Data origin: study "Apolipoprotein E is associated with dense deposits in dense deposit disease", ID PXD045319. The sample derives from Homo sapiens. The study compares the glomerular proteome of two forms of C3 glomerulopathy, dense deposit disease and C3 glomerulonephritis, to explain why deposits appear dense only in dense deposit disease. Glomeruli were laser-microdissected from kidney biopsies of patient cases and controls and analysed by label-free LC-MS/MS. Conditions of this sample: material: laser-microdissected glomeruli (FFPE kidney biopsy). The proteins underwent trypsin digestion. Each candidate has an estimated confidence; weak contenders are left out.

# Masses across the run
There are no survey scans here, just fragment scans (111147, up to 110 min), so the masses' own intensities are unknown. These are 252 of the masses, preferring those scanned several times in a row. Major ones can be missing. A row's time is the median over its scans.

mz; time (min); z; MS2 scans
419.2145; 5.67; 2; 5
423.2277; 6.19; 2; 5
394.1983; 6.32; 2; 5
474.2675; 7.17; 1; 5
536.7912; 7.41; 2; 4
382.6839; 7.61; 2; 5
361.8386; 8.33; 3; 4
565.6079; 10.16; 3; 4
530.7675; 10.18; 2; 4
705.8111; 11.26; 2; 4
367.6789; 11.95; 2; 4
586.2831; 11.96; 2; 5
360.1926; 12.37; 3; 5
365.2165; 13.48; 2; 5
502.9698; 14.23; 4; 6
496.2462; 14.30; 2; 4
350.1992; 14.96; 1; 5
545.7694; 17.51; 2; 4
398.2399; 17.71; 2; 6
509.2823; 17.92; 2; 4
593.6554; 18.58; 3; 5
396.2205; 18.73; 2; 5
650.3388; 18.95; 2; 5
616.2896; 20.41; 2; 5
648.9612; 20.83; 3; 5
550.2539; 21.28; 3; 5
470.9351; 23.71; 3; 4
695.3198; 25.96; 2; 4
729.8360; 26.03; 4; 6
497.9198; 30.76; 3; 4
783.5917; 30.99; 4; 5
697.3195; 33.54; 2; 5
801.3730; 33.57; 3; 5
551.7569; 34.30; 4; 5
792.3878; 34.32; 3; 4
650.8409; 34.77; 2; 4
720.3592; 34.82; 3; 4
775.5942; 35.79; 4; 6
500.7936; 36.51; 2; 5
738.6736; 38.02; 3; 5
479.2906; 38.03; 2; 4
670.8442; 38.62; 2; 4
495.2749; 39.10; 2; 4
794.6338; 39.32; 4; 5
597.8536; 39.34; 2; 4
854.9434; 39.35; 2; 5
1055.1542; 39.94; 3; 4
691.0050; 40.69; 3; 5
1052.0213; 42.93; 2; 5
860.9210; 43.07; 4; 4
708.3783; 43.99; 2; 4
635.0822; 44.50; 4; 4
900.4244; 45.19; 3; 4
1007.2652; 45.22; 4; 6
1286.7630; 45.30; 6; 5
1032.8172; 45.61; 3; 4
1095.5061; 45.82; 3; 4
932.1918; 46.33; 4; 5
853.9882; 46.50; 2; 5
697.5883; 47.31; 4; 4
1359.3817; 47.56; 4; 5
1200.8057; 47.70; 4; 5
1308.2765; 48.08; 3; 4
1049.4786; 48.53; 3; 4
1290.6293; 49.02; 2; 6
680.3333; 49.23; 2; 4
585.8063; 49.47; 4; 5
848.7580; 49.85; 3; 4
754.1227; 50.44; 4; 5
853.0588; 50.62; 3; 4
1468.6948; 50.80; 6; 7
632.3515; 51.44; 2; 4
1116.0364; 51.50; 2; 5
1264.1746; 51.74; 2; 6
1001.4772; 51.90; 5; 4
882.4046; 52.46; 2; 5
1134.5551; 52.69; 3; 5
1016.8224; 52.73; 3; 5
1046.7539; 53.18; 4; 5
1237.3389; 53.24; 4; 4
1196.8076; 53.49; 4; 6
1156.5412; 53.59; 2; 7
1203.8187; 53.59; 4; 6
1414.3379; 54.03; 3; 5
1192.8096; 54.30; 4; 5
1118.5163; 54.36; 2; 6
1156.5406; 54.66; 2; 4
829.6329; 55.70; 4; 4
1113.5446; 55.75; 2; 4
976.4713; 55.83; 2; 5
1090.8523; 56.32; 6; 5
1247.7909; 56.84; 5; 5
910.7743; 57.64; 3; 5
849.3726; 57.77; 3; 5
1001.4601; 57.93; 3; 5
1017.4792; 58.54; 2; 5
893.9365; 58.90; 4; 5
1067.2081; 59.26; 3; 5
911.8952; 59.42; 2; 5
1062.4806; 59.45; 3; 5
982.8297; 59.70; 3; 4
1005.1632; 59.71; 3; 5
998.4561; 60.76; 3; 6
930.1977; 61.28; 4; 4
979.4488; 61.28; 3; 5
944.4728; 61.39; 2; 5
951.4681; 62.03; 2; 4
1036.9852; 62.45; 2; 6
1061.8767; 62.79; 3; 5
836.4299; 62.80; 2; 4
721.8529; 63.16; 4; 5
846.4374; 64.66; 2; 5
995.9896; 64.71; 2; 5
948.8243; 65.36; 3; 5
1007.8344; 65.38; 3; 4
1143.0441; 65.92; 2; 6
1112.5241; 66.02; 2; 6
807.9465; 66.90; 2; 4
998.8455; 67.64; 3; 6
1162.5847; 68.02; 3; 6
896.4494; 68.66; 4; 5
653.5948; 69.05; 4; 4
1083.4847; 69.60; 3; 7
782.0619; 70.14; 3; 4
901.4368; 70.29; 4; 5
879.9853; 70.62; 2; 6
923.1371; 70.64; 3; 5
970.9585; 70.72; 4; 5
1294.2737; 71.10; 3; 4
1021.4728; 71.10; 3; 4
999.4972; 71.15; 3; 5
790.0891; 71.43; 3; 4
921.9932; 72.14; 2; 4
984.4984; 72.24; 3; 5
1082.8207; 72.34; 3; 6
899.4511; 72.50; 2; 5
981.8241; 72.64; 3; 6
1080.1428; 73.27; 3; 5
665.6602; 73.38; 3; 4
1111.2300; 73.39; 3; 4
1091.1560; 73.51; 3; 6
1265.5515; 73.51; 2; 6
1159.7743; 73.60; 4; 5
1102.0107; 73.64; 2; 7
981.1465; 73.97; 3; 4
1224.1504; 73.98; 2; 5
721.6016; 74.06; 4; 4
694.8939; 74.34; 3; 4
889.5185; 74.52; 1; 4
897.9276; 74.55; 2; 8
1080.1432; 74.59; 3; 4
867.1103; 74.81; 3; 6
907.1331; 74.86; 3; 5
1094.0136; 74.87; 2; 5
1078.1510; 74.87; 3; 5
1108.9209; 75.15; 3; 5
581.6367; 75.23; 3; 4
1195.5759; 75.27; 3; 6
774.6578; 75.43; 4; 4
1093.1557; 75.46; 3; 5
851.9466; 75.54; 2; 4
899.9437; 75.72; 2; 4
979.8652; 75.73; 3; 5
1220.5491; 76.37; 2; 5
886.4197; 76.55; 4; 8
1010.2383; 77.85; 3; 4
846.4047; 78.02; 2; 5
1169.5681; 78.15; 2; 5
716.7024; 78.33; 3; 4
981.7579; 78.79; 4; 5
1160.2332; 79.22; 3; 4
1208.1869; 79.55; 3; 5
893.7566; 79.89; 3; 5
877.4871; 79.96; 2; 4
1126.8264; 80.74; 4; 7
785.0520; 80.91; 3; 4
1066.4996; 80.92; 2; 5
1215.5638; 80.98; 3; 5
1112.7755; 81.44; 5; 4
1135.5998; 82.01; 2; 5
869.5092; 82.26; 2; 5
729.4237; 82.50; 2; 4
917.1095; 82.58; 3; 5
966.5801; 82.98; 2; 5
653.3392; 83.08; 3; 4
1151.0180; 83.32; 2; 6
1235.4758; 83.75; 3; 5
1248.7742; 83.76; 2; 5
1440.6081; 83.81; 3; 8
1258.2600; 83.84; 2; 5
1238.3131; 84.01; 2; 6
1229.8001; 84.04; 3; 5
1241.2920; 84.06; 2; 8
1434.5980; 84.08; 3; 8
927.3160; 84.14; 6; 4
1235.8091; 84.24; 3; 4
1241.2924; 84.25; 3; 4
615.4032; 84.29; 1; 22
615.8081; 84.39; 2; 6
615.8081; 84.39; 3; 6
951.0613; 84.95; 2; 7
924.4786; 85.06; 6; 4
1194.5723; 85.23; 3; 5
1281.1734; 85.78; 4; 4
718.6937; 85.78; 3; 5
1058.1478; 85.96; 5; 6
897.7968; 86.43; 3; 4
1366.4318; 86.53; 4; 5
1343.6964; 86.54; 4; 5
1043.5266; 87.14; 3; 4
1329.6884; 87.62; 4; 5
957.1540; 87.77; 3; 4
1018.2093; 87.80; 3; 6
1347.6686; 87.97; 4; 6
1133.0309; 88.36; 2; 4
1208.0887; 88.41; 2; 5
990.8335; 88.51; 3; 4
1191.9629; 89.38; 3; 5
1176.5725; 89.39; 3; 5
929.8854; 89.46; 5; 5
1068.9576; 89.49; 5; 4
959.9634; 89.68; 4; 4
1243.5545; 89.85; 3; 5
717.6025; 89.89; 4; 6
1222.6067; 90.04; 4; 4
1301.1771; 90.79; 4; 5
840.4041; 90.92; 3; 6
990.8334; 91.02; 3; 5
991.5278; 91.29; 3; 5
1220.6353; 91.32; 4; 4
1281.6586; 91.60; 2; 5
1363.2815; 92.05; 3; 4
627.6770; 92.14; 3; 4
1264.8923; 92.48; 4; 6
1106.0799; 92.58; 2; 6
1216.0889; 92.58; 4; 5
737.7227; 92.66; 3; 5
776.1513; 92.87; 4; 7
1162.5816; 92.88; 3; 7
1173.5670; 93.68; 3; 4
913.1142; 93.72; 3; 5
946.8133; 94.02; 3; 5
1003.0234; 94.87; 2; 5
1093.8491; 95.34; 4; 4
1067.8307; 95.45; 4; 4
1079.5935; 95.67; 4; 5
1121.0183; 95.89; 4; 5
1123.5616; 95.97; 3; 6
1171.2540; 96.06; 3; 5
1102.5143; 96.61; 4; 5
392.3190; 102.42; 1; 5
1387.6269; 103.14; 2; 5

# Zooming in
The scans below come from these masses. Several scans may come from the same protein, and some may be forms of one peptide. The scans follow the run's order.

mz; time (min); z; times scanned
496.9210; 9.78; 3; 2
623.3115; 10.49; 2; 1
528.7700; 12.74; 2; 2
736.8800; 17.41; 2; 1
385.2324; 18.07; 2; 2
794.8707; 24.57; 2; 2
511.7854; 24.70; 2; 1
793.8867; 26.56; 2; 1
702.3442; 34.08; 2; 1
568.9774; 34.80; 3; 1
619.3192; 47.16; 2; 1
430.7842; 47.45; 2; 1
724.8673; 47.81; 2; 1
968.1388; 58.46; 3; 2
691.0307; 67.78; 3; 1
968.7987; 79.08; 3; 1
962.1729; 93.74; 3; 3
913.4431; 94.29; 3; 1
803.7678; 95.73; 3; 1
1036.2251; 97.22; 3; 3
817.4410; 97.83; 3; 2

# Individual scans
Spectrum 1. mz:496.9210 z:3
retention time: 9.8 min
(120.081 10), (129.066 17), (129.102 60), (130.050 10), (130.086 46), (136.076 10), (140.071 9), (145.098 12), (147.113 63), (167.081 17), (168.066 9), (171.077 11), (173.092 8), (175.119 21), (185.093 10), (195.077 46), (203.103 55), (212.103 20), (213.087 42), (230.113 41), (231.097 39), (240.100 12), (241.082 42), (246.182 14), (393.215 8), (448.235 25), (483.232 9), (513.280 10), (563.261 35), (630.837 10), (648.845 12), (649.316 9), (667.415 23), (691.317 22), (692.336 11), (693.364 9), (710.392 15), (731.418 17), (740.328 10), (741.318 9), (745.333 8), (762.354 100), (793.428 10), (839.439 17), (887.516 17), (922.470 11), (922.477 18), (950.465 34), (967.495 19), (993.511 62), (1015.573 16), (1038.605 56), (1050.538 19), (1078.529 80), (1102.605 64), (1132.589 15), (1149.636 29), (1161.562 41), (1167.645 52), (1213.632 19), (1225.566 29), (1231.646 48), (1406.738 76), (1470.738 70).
Best hit: QEESQRPIQM[Oxidation]VK (prob. 99%)
From: EH domain-containing protein 3 (EHD3, Q9NZN3)
Assigned peaks:
1078.529 b9-H2O
1102.605 y9
147.113 y1
129.102 y1-H2O
1038.605 y9-CH4SO
1167.645 y10-CH4SO
1231.646 y10
130.086 y1-NH3
241.082 b2-NH3
230.113 a2
950.465 b8-H2O
1225.566 b10-H2O
667.415 y6-CH4SO
1213.632 y10-H2O
887.516 y7
731.418 y6
1015.573 y8
246.182 y2
240.100 b2-H2O
740.328 b6-H2O
741.318 b6-NH3
393.215 y3

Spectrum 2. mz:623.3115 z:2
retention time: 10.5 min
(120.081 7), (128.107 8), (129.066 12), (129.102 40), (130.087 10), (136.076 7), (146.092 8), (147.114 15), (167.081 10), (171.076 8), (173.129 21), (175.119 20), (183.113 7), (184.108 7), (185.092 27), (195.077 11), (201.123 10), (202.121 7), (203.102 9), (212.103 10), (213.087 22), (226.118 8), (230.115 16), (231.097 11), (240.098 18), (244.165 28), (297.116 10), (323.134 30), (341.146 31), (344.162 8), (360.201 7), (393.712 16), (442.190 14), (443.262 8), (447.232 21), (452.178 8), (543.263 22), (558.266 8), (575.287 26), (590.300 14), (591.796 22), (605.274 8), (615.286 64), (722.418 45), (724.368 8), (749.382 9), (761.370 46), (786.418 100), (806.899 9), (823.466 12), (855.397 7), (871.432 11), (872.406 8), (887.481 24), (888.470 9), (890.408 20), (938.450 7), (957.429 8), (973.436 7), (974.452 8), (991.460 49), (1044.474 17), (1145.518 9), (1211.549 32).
Best hit: ETQTPVM[Oxidation]AQPK (prob. 99%)
From: Cytoplasmic dynein 1 intermediate chain 2 (DYNC1I2, Q13409)
Assigned peaks:
786.418 y7
722.418 y7-CH4SO
129.102 y1-H2O
341.146 b3-H2O
244.165 y2
887.481 y8
543.263 internal PVM[Oxidation]AQ
213.087 b2-H2O
393.712 y7++
147.114 y1
442.190 b4-H2O
590.300 y5
823.466 y8-CH4SO
231.097 b2
130.087 y1-NH3
203.102 a2
344.162 internal PVM[Oxidation]
443.262 y4
Likely interfering peptide: QQTEWQSGQR (2+), giving y1 175.119, y3 360.201, y4 447.232, y5 575.287, y6 761.370, y7 890.408, y8 991.460

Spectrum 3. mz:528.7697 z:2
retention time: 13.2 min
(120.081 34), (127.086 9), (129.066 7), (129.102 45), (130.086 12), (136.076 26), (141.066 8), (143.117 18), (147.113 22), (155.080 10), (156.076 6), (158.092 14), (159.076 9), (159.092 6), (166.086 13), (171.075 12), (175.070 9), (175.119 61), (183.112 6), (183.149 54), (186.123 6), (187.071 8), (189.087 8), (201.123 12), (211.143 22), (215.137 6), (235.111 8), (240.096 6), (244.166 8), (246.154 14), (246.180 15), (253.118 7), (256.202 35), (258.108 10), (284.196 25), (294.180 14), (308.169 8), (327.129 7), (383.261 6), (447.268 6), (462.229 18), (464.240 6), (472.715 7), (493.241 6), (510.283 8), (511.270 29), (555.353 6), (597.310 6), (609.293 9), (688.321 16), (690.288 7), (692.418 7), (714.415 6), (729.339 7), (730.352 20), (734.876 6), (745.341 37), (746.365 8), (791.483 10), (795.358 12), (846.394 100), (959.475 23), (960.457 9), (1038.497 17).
Best hit: PLTGPETEGR (prob. 99%)
From: Rho guanine nucleotide exchange factor 17 (ARHGEF17, Q96PE2)
Assigned peaks:
846.394 y8
175.119 y1
183.149 a2
745.341 y7
284.196 a3
959.475 y9
211.143 b2
462.229 y4
688.321 y6
294.180 b3-H2O
158.092 y1-NH3

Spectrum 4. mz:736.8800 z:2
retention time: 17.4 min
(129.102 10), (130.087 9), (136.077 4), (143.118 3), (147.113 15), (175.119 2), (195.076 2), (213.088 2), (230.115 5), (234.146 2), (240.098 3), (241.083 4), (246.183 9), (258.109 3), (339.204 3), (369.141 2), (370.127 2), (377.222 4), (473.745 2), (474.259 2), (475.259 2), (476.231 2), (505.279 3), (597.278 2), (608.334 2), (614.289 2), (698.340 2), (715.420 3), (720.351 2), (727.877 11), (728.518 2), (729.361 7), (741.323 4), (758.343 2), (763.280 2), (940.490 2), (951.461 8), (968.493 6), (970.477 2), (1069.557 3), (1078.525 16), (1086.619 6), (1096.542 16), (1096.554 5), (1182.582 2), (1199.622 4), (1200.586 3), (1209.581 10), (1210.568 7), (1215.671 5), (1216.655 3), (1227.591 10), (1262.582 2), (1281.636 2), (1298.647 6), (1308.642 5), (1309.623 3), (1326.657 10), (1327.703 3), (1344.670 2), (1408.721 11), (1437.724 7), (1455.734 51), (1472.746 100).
Against scan 1, this peptide measures about 16.00 Da lighter. Recurring here: that scan's y1 and y2. Moved by the same mass: that scan's y3 to 377.222, y6 to 715.420, y9 to 1086.619, y10 to 1215.671.
Best hit: QEESQRPIQMVK (prob. 99%)
From: EH domain-containing protein 3 (EHD3, Q9NZN3)
Assigned peaks:
1078.525 b9-H2O
1096.542 b9
147.113 y1
727.877 parent-H2O++
129.102 y1-H2O
1209.581 b10-H2O
1326.657 b11
1227.591 b10
246.183 y2
130.087 y1-NH3
951.461 b8-NH3
1210.568 b10-NH3
968.493 b8
1086.619 y9
1215.671 y10
230.115 a2
1308.642 b11-H2O
741.323 b6-NH3
241.083 b2-NH3
377.222 y3
258.109 b2
715.420 y6
240.098 b2-H2O
339.204 internal PIQ
505.279 y4
1309.623 b11-NH3
614.289 b10++
370.127 b3-NH3
940.490 a8
1344.670 y11
758.343 b6
608.334 y10++
369.141 b3-H2O
476.231 b8-NH3++

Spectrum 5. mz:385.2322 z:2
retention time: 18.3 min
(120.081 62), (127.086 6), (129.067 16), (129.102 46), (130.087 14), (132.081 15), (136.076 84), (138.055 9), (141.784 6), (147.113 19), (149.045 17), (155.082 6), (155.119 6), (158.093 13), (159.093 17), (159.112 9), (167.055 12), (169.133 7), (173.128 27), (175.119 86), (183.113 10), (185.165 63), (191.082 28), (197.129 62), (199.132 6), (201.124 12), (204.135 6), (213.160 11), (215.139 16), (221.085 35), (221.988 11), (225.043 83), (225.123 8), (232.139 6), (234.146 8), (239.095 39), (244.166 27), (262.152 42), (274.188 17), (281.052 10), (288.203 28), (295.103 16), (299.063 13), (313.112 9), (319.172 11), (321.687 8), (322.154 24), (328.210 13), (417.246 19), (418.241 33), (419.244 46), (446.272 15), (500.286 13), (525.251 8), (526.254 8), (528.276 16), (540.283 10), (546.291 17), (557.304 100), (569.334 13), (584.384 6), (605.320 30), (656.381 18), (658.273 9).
Best hit: LVGPEVR (prob. 70%)
From: Procollagen-lysine,2-oxoglutarate 5-dioxygenase 1 (PLOD1, Q02809) (or a close relative), if the peptide is right
Assigned peaks:
557.304 y5
175.119 y1
185.165 a2
656.381 y6
274.188 y2
500.286 y4
158.093 y1-NH3
213.160 b2
540.283 y5-NH3

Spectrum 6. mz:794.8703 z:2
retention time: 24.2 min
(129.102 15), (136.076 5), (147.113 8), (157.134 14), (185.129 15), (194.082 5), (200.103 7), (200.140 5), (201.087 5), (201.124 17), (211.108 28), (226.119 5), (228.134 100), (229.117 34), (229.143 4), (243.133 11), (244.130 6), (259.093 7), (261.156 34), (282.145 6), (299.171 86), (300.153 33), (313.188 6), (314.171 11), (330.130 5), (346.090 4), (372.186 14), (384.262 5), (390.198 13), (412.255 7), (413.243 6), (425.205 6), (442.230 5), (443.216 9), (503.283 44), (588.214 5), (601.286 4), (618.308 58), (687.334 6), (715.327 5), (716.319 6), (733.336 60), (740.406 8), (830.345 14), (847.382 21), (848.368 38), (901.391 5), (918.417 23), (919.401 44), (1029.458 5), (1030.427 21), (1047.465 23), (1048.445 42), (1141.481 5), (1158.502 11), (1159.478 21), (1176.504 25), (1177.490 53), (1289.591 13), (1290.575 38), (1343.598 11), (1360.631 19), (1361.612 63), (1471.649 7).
Best hit: VQALEEAN[Deamidated]N[Deamidated]DLENK (prob. 95%)
From: Keratin, type I cytoskeletal 9 (KRT9, P35527) (or a close relative), a common contaminant
Assigned peaks:
228.134 b2
299.171 b3
1361.612 y12
733.336 y6
618.308 y5
1177.490 y10
919.401 y8
503.283 y4
1048.445 y9
848.368 y7
1290.575 y11
261.156 y2
229.117 internal DL
211.108 b2-NH3
1159.478 y10-H2O
1030.427 y9-H2O
201.124 internal DL-CO
185.129 internal AL
129.102 y1-H2O
372.186 y3-H2O
157.134 internal AL-CO
830.345 y7-H2O
390.198 y3
243.133 internal LE
1343.598 y12-H2O
314.171 internal ALE
443.216 internal ALEE
147.113 y1
259.093 internal EE
412.255 b4
1471.649 y13-H2O
200.103 internal QA
716.319 y6-NH3
313.188 internal QAL
244.130 y2-NH3
282.145 b3-NH3
715.327 y6-H2O
201.087 internal EA
442.230 internal QALE
200.140 a2
901.391 y8-H2O
384.262 a4
330.130 internal EEA
346.090 internal N[Deamidated]N[Deamidated]D
601.286 y5-NH3

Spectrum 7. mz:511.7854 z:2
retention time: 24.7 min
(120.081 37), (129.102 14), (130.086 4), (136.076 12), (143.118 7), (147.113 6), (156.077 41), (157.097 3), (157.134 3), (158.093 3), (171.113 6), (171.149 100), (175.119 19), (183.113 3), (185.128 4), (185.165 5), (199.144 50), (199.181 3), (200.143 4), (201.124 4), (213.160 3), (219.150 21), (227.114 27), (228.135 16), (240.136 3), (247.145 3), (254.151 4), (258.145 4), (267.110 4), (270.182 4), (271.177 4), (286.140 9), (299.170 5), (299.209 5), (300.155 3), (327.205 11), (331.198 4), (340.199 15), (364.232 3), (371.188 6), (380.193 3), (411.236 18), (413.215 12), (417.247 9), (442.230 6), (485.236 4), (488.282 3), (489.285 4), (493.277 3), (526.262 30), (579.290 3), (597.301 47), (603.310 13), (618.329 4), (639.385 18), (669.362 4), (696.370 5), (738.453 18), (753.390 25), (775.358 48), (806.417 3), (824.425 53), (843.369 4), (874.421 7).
Best hit: VVSIHQDPK (prob. 65%)
From: Transmembrane protein 132D (TMEM132D, Q14C87), if the peptide is right
Assigned peaks:
171.149 a2
824.425 y7
199.144 b2
129.102 y1-H2O
147.113 y1
130.086 y1-NH3
806.417 y7-H2O

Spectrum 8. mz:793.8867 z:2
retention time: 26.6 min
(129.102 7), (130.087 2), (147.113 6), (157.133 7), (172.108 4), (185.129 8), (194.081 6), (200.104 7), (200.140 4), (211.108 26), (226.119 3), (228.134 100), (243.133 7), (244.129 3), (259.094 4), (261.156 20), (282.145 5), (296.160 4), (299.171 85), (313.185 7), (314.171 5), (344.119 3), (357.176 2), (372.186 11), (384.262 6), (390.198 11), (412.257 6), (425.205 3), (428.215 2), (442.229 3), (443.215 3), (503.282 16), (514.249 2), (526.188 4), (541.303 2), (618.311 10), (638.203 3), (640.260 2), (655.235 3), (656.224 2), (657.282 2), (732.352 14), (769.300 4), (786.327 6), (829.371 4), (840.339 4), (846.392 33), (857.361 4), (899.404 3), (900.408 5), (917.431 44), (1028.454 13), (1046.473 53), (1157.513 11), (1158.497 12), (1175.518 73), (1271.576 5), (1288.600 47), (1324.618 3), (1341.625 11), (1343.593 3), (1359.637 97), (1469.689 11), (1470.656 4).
Against scan 6, the neutral mass is about 1.97 Da lighter. The peaks in common include scan 6's b2, b3, b4, y1, y2, y3, y4 and y5. Shifted by that mass: that scan's y7 to 846.392, y8 to 917.431, y9 to 1046.473, y10 to 1175.518, y11 to 1288.600.
Best hit: VQALEEANNDLENK (prob. 99%)
From: Keratin, type I cytoskeletal 9 (KRT9, P35527) (or a close relative), a common contaminant
Assigned peaks:
228.134 b2
1359.637 y12
299.171 b3
1175.518 y10
1046.473 y9
1288.600 y11
917.431 y8
846.392 y7
211.108 b2-NH3
261.156 y2
503.282 y4
732.352 y6
1158.497 y10-NH3
390.198 y3
1469.689 y13-H2O
1341.625 y12-H2O
372.186 y3-H2O
1157.513 y10-H2O
618.311 y5
185.129 internal AL
200.104 internal QA
157.133 internal AL-CO
243.133 internal LE
313.185 internal QAL
129.102 y1-H2O
412.257 b4
147.113 y1
384.262 a4
314.171 internal ALE
282.145 b3-NH3
900.408 y8-NH3
1271.576 y11-NH3
200.140 a2
172.108 internal QA-CO
829.371 y7-NH3
296.160 internal ALE-H2O
259.094 internal EE
443.215 internal ALEE
442.229 internal QALE
244.129 y2-NH3
344.119 internal NND
357.176 internal LEN
541.303 b5
130.087 y1-NH3

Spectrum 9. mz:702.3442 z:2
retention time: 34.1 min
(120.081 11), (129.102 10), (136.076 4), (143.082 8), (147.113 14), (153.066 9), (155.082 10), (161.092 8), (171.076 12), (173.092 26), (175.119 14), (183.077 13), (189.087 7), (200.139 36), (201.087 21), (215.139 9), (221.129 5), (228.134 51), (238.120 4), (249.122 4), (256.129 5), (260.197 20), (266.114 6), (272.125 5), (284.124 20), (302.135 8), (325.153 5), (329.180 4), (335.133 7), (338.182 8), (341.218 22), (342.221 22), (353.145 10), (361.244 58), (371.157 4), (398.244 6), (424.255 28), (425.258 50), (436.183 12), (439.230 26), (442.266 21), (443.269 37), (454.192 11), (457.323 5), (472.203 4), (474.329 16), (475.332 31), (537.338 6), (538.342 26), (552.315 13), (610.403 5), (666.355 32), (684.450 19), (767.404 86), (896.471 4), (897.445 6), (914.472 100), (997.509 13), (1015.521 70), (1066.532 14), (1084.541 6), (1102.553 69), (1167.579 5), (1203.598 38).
Best hit: EATSTFTNITYR (prob. 99%)
From: Integrin beta-3 (ITGB3, P05106)
Assigned peaks:
914.472 y7
767.404 y6
1015.521 y8
1102.553 y9
228.134 internal NI
1203.598 y10
200.139 internal NI-CO
666.355 y5
173.092 a2
439.230 y3
201.087 b2
284.124 b3-H2O
175.119 y1
183.077 b2-H2O
552.315 y4
997.509 y8-H2O
171.076 internal TS-H2O
120.081 Imm-F
215.139 internal IT
338.182 y2
302.135 b3
161.092 internal TS-CO
189.087 internal TS
1084.541 y9-H2O
897.445 y7-NH3
221.129 internal TF-CO
249.122 internal TF
472.203 b5-H2O
329.180 internal TNI
136.076 Imm-Y
371.157 b4-H2O

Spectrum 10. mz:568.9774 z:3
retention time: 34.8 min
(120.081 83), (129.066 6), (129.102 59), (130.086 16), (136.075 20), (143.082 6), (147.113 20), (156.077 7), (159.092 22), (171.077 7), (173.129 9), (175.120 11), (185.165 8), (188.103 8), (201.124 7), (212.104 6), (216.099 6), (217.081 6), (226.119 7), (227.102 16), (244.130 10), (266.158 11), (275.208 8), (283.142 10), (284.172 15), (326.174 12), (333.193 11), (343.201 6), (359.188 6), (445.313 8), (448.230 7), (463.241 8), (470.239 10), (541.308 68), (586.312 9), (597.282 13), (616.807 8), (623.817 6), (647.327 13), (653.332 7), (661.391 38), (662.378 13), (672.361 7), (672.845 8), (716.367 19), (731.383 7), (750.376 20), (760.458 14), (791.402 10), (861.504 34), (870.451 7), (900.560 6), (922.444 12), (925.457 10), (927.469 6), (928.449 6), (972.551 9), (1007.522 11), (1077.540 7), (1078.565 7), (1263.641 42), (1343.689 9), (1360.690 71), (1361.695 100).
Best hit: KDPEVFQTVSEGLKK (prob. 99%)
From: EH domain-containing protein 3 (EHD3, Q9NZN3)
Assigned peaks:
120.081 Imm-F
129.102 y1-H2O
661.391 y6
861.504 y8
147.113 y1
716.367 b6
227.102 b2-NH3
130.086 y1-NH3
760.458 y7
326.174 internal PEV
244.130 b2
445.313 y4
275.208 y2
226.119 b2-H2O
927.469 b8-H2O
928.449 b8-NH3

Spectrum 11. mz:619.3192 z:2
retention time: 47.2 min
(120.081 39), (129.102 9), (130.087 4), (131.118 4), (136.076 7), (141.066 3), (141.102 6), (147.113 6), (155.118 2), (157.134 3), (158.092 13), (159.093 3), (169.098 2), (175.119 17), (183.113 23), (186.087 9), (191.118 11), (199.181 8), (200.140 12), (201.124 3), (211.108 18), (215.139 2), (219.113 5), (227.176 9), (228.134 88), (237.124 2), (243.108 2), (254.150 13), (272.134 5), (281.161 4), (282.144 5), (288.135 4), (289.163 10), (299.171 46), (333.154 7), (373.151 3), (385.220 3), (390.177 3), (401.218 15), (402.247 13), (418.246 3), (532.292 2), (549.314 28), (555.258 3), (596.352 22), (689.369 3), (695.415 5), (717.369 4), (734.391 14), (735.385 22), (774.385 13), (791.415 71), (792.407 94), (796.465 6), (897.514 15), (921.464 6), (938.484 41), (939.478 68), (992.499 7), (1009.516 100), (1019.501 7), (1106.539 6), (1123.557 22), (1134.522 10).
Best hit: LNAFGNAFLNR as its M+1 isotope (prob. 90%)
From: EH domain-containing protein 3 (EHD3, Q9NZN3) (or a close relative)
Assigned peaks:
1009.516 y9
228.134 b2
791.415 y7
299.171 b3
938.484 y8
120.081 Imm-F
549.314 y4
1123.557 y10
211.108 b2-NH3
175.119 y1
734.391 y6
774.385 y7-NH3
158.092 y1-NH3
402.247 y3
200.140 a2
191.118 internal AF-CO
289.163 y2
186.087 internal NA
992.499 y9-NH3
333.154 internal NAF
921.464 y8-NH3
1106.539 y10-NH3
272.134 y2-NH3
282.144 b3-NH3
219.113 internal AF
717.369 y6-NH3
281.161 b3-H2O
385.220 y3-NH3
390.177 internal NAFG
243.108 internal GNA
532.292 y4-NH3

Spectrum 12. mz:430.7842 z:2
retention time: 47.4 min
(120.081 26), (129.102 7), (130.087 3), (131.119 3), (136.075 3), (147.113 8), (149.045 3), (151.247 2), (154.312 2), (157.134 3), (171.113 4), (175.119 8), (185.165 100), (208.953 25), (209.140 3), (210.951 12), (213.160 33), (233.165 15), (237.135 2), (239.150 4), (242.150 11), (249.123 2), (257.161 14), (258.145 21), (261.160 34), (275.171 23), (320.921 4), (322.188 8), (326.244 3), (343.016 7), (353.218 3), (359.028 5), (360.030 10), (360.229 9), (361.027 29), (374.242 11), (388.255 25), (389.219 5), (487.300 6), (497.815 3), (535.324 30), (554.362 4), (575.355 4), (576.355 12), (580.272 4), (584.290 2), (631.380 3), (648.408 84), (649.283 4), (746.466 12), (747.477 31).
Best hit: IVLFLQK (prob. 99%)
From: Unconventional myosin-Id (MYO1D, O94832)
Assigned peaks:
185.165 a2
648.408 y5
261.160 internal LF
213.160 b2
747.477 y6
535.324 y4
120.081 Imm-F
388.255 y3
275.171 y2
258.145 y2-NH3
233.165 internal LF-CO
257.161 y2-H2O
242.150 internal LQ
374.242 y6++
360.229 internal VLF
147.113 y1
129.102 y1-H2O
389.219 internal FLQ
130.087 y1-NH3
326.244 b3
631.380 y5-NH3

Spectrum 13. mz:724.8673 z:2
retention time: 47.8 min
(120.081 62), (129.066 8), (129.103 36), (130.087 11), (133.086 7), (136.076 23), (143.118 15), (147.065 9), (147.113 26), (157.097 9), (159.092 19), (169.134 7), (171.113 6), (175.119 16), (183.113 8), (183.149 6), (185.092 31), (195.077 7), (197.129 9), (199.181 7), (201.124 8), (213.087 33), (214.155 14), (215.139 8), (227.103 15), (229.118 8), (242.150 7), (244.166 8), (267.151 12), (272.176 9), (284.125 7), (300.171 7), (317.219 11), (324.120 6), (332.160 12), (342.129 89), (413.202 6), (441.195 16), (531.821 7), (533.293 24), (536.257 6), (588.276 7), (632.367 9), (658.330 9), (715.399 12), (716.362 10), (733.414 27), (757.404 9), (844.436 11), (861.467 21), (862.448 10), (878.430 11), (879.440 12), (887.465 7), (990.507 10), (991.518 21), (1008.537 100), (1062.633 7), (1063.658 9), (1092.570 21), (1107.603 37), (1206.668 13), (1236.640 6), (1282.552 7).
Best hit: DPEVFQTVSEGLK (prob. 99%)
From: EH domain-containing protein 3 (EHD3, Q9NZN3)
Assigned peaks:
1008.537 y9
342.129 b3
120.081 Imm-F
1107.603 y10
129.103 y1-H2O
213.087 b2
185.092 a2
733.414 y7
147.113 y1
533.293 y5
861.467 y8
991.518 y9-NH3
441.195 b4
227.103 internal PE
143.118 internal GL-CO
715.399 y7-H2O
844.436 y8-NH3
317.219 y3
130.087 y1-NH3
716.362 parent-NH3++
632.367 y6
183.113 internal TV-H2O
229.118 internal EV
201.124 internal TV
195.077 b2-H2O
588.276 b5
171.113 internal GL
1236.640 y11
413.202 a4
324.120 b3-H2O

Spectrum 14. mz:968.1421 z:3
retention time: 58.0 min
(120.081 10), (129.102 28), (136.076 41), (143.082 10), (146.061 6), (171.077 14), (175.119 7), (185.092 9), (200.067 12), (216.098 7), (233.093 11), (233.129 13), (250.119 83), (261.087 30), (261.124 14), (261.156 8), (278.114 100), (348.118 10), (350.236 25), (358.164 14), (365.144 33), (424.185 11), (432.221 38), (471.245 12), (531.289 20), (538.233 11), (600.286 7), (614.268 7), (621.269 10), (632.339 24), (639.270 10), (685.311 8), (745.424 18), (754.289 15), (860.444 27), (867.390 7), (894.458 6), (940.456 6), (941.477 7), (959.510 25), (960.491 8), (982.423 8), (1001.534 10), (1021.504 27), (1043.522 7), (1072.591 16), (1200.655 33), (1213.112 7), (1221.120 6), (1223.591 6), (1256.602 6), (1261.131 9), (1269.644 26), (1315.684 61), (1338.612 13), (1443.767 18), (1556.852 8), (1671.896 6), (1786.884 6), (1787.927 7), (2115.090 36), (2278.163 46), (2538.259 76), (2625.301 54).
Best hit: NYSPYYNTIDDLKDQIVDLTVGNNK (prob. 99%)
From: Keratin, type I cytoskeletal 9 (KRT9, P35527) (or a close relative), a common contaminant
Assigned peaks:
278.114 b2
250.119 a2
2538.259 y22
1315.684 y12
2625.301 y23
2278.163 y20
136.076 Imm-Y
432.221 y4
2115.090 y19
365.144 b3
1200.655 y11
261.087 b2-NH3
129.102 y1-H2O
860.444 y8
1269.644 y22++
959.510 y9
632.339 y6
531.289 y5
745.424 y7
1443.767 y13
1072.591 y10
261.124 internal PY
233.129 internal PY-CO
538.233 internal PYYN
424.185 internal PYY
348.118 b3-NH3
1261.131 y22-NH3++
185.092 internal SP
261.156 y2
1556.852 y14
216.098 internal NT
1786.884 y16
1671.896 y15
1221.120 y21++

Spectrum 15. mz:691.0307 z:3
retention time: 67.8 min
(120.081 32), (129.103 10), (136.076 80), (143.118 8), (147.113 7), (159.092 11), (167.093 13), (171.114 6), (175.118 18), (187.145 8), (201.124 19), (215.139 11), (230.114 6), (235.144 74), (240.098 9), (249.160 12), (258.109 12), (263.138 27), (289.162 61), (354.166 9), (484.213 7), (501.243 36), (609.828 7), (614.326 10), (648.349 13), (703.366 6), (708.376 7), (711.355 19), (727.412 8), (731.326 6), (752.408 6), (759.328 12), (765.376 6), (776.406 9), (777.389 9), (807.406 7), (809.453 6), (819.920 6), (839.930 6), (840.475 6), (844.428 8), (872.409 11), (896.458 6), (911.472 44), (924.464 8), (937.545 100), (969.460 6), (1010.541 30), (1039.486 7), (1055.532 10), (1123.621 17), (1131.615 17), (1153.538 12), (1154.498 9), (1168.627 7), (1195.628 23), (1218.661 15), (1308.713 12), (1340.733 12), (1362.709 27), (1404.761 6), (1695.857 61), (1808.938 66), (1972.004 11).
Best hit: VYIGSFWSH[Carbamidomethyl]PLLIPDNR (prob. 90%)
From: EH domain-containing protein 3 (EHD3, Q9NZN3) (or a close relative)
Assigned peaks:
937.545 y8
136.076 Imm-Y
235.144 a2
1808.938 y15
289.162 y2
1695.857 y14
501.243 y4
120.081 Imm-F
263.138 b2
175.118 y1
1131.615 y9
1218.661 y10
1972.004 y16
159.092 Imm-W
614.326 y5
776.406 y12++
727.412 y6
143.118 internal IG-CO
484.213 y4-NH3
609.828 y10++
819.920 y13++
896.458 y15-NH3++
839.930 y14-NH3++
171.114 internal IG

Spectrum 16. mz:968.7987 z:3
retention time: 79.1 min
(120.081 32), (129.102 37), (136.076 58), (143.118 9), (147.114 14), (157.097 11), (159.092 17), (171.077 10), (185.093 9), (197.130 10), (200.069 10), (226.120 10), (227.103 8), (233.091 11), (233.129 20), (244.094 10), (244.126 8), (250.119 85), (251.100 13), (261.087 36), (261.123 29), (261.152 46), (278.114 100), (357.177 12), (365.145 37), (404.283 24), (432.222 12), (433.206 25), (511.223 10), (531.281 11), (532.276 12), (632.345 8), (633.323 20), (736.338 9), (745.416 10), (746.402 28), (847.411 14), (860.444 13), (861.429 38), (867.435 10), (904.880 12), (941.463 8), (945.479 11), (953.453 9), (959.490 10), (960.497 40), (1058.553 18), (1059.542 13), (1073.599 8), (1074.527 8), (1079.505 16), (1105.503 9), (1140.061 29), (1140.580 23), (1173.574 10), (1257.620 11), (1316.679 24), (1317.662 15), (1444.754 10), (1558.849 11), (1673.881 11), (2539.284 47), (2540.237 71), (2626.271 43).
Best hit: NYSPYYNTIDDLKDQIVDLTVGN[Deamidated]NK as its M+1 isotope (prob. 25%); or NYSPYYN[Deamidated]TIDDLKDQIVDLTVGN[Deamidated]NK (prob. 25%); or NYSPYYNTIDDLKDQ[Deamidated]IVDLTVGN[Deamidated]NK (prob. 20%)
From: Keratin, type I cytoskeletal 9 (KRT9, P35527) (or a close relative), a common contaminant, if the peptide is right
Assigned peaks, taking the likeliest candidate:
278.114 b2
250.119 a2
136.076 Imm-Y
2539.284 y22
261.152 y2
2626.271 y23
960.497 y9
861.429 y8
129.102 y1-H2O
365.145 b3
261.087 b2-NH3
261.123 internal PY
1140.061 y20++
746.402 y7
433.206 y4
1316.679 y12
633.323 y6
233.129 internal PY-CO
1058.553 y19++
1079.505 b18++
147.114 y1
532.276 y5
357.177 internal DQI
157.097 internal VG
1444.754 y13
511.223 internal YSPY
244.094 internal DQ
185.093 internal SP
1073.599 y10
244.126 y2-NH3

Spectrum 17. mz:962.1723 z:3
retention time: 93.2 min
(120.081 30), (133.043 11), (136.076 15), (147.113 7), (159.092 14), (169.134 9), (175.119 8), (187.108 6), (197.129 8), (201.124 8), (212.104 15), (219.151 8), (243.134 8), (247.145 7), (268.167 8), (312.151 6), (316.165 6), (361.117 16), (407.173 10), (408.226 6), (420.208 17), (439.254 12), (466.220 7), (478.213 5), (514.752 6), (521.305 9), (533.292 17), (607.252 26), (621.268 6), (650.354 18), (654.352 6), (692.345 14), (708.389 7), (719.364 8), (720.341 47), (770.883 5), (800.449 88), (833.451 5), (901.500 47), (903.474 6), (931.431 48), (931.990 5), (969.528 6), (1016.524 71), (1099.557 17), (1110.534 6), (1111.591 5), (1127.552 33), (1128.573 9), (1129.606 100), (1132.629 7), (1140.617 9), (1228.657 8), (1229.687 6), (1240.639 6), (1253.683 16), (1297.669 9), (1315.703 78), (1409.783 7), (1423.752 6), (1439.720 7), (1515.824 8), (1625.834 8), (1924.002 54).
Best hit: FVC[Carbamidomethyl]AQ[Deamidated]LPNPVLESISVIDTPGILSGEK (prob. 98%)
From: EH domain-containing protein 3 (EHD3, Q9NZN3)
Assigned peaks:
1129.606 y11
800.449 y8
1315.703 y13
1016.524 y10
931.431 b8
901.500 y9
720.341 b6
1127.552 b10
120.081 Imm-F
607.252 b5
650.354 internal PNPVLE
533.292 y5
1099.557 a10
420.208 y4
361.117 internal C[Carbamidomethyl]AQ[Deamidated]
212.104 internal PN
692.345 a6
439.254 internal PVLE
133.043 Imm-C(cam)
407.173 b3
169.134 internal PV-CO
521.305 internal PNPVL
219.151 a2
268.167 internal PGI
243.134 internal Q[Deamidated]L
1515.824 y15
197.129 internal PV
201.124 internal SI
247.145 b2
147.113 y1
1240.639 b11
187.108 internal SV
408.226 internal PNPV
1110.534 b10-NH3
1111.591 y11-H2O
478.213 b4

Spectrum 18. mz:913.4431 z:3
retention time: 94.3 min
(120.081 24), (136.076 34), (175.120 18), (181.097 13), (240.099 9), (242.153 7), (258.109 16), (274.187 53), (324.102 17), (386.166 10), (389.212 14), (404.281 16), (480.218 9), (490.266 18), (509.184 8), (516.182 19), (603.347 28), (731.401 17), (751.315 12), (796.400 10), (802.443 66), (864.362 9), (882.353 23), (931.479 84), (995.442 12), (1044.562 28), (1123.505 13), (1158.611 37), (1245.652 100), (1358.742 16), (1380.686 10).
Best hit: YC[Carbamidomethyl]GQLQ[Deamidated]MIQEQISNLEAQITDVR (prob. 90%)
From: Keratin, type I cytoskeletal 9 (KRT9, P35527) (or a close relative), a common contaminant
Assigned peaks:
1245.652 y11
931.479 y8
802.443 y7
274.187 y2
1158.611 y10
136.076 Imm-Y
603.347 y5
1044.562 y9
882.353 b7
490.266 y4
175.120 y1
324.102 b2
731.401 y6
258.109 internal QE
1358.742 y12
389.212 y3
1123.505 b9
751.315 b6
995.442 b8
386.166 internal QEQ
240.099 internal QE-H2O
509.184 b4
242.153 internal QL

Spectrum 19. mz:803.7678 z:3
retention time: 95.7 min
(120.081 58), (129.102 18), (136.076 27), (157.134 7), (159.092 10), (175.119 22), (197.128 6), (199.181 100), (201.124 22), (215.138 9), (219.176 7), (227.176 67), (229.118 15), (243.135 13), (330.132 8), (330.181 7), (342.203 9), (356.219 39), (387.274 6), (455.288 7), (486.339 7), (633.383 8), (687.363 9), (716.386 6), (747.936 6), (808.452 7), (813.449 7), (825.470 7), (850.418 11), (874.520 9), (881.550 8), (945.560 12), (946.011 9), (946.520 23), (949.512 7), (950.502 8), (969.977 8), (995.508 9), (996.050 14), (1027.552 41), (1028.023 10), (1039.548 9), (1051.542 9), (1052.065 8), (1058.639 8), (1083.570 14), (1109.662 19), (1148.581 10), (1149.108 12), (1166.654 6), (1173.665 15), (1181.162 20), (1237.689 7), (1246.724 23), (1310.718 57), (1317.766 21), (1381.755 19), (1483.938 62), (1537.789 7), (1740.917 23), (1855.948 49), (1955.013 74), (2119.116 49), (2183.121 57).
Best hit: LLEVVDDMLAHDIAQLM[Oxidation]VLVR (prob. 99%)
From: EH domain-containing protein 3 (EHD3, Q9NZN3)
Assigned peaks:
199.181 a2
1955.013 y17
227.176 b2
1310.718 y11
2183.121 y19
2119.116 b19-NH3
1855.948 y16
1027.552 y18++
356.219 b3
1740.917 y15
1246.724 y11-CH4SO
201.124 internal EV-CO
175.119 y1
1317.766 y12-CH4SO
1381.755 y12
1173.665 y10
229.118 internal EV
243.135 internal LE
945.560 y8
215.138 internal LE-CO
874.520 y7
342.203 internal LEV
330.132 internal VDD
633.383 y5
1058.639 y9
455.288 b4
486.339 y4
813.449 y14++
387.274 y3
747.936 y13++

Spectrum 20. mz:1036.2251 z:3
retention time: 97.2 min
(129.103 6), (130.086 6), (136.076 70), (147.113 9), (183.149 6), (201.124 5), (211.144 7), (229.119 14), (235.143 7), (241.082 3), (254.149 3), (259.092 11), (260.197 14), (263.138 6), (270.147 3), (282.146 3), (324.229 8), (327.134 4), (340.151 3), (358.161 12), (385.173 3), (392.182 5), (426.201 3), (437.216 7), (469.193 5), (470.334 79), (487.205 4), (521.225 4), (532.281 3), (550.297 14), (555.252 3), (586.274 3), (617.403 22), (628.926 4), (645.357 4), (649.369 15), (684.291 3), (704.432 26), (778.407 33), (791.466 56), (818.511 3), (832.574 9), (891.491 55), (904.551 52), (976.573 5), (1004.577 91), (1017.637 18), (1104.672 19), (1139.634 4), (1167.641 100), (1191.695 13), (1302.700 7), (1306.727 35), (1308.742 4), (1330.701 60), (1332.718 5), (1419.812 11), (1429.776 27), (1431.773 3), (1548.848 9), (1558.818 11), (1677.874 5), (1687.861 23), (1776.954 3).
Best hit: ADIHLVELLYYVEELDSSLISSFPLLK (prob. 99%)
From: Glutathione S-transferase A1 (GSTA1, P08263) (or a close relative)
Assigned peaks:
1167.641 b10
1004.577 b9
470.334 y4
136.076 Imm-Y
1330.701 b11
791.466 y7
891.491 b8
904.551 y8
1306.727 y12
778.407 b7
1429.776 b12
704.432 y6
1687.861 b14
617.403 y5
1104.672 y10
1017.637 y9
649.369 b6
260.197 y2
550.297 b5
229.119 internal DI
1191.695 y11
358.161 internal VEE
259.092 internal EE
1558.818 b13
1419.812 y13
147.113 y1
1548.848 y14
324.229 internal PLL
211.144 internal PL
235.143 internal YV-CO
437.216 b4
263.138 internal YV
129.103 y1-H2O
130.086 y1-NH3
183.149 internal PL-CO
1677.874 y15
392.182 internal YVE
201.124 internal SL
521.225 internal YVEE
327.134 internal YY
487.205 internal EELD
645.357 y12-NH3++
532.281 b5-H2O
282.146 b3-H2O
1776.954 y16
241.082 internal EE-H2O
426.201 internal YYV
340.151 internal VEE-H2O

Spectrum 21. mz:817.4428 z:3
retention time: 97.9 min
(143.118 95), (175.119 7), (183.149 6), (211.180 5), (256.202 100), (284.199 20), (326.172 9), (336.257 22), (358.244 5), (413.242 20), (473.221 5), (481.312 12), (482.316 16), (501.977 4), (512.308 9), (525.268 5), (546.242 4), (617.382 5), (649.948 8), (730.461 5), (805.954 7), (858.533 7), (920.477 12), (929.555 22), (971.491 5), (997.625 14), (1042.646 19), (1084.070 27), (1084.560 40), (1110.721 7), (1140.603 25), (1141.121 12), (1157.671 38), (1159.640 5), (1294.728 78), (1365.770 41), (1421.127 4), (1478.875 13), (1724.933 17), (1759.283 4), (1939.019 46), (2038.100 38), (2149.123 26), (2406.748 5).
Best hit: [Carbamidomethyl]-LLEVVDDMLAHDIAQLMVLVR (prob. 80%)
From: EH domain-containing protein 3 (EHD3, Q9NZN3), if the peptide is right
Assigned peaks:
256.202 a2
143.118 a1
1294.728 y11
1939.019 y17
1365.770 y12
1157.671 y10
2038.100 y18
1084.070 y19++
2149.123 y19-H2O
1140.603 y20++
929.555 y8
413.242 b3
284.199 b2
1042.646 y9
1724.933 y15
1478.875 y13
920.477 y16++
512.308 b4
175.119 y1
858.533 y7
730.461 y6
617.382 y5

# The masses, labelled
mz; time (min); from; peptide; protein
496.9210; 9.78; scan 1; QEESQRPIQM[Oxidation]VK; EHD3
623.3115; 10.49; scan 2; ETQTPVM[Oxidation]AQPK; DYNC1I2
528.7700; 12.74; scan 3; PLTGPETEGR; ARHGEF17
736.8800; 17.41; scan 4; QEESQRPIQMVK; EHD3
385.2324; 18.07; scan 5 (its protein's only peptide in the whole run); LVGPEVR (uncertain); PLOD1 (or a close relative), if the peptide is right (rests on one peptide)
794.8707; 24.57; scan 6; VQALEEAN[Deamidated]N[Deamidated]DLENK; KRT9 (or a close relative), a contaminant
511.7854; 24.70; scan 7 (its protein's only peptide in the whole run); VVSIHQDPK (uncertain); TMEM132D, if the peptide is right (rests on one peptide)
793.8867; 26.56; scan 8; VQALEEANNDLENK; KRT9 (or a close relative), a contaminant
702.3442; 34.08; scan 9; EATSTFTNITYR; ITGB3
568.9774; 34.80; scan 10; KDPEVFQTVSEGLKK; EHD3
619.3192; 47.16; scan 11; LNAFGNAFLNR as its M+1 isotope; EHD3 (or a close relative)
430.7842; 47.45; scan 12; IVLFLQK; MYO1D
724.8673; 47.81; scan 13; DPEVFQTVSEGLK; EHD3
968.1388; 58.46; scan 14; NYSPYYNTIDDLKDQIVDLTVGNNK; KRT9 (or a close relative), a contaminant
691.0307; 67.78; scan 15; VYIGSFWSH[Carbamidomethyl]PLLIPDNR; EHD3 (or a close relative)
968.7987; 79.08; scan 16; NYSPYYNTIDDLKDQIVDLTVGN[Deamidated]NK as its M+1 isotope (only a guess); KRT9 (or a close relative), a contaminant, if the peptide is right
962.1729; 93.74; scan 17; FVC[Carbamidomethyl]AQ[Deamidated]LPNPVLESISVIDTPGILSGEK; EHD3
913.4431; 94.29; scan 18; YC[Carbamidomethyl]GQLQ[Deamidated]MIQEQISNLEAQITDVR; KRT9 (or a close relative), a contaminant
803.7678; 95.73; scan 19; LLEVVDDMLAHDIAQLM[Oxidation]VLVR; EHD3
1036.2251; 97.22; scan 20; ADIHLVELLYYVEELDSSLISSFPLLK; GSTA1 (or a close relative)
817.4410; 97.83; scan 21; [Carbamidomethyl]-LLEVVDDMLAHDIAQLMVLVR (uncertain); EHD3, if the peptide is right

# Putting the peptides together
- Scans 1, 4, 10, 11, 13, 15, 17 and 19: 7 peptides of EH domain-containing protein 3 (EHD3, Q9NZN3). These scans cover residues 13-27, 125-162, 252-268 and 378-410 of its 535 residues. 2 of the peptides could also come from a close relative. Scan 21 may belong here too.
- Scans 6, 8, 14 and 18: 3 peptides of Keratin, type I cytoskeletal 9 (KRT9, P35527), a common contaminant. These scans cover residues 171-184, 200-224 and 405-427 of its 623 residues. Scan 16 may belong here too.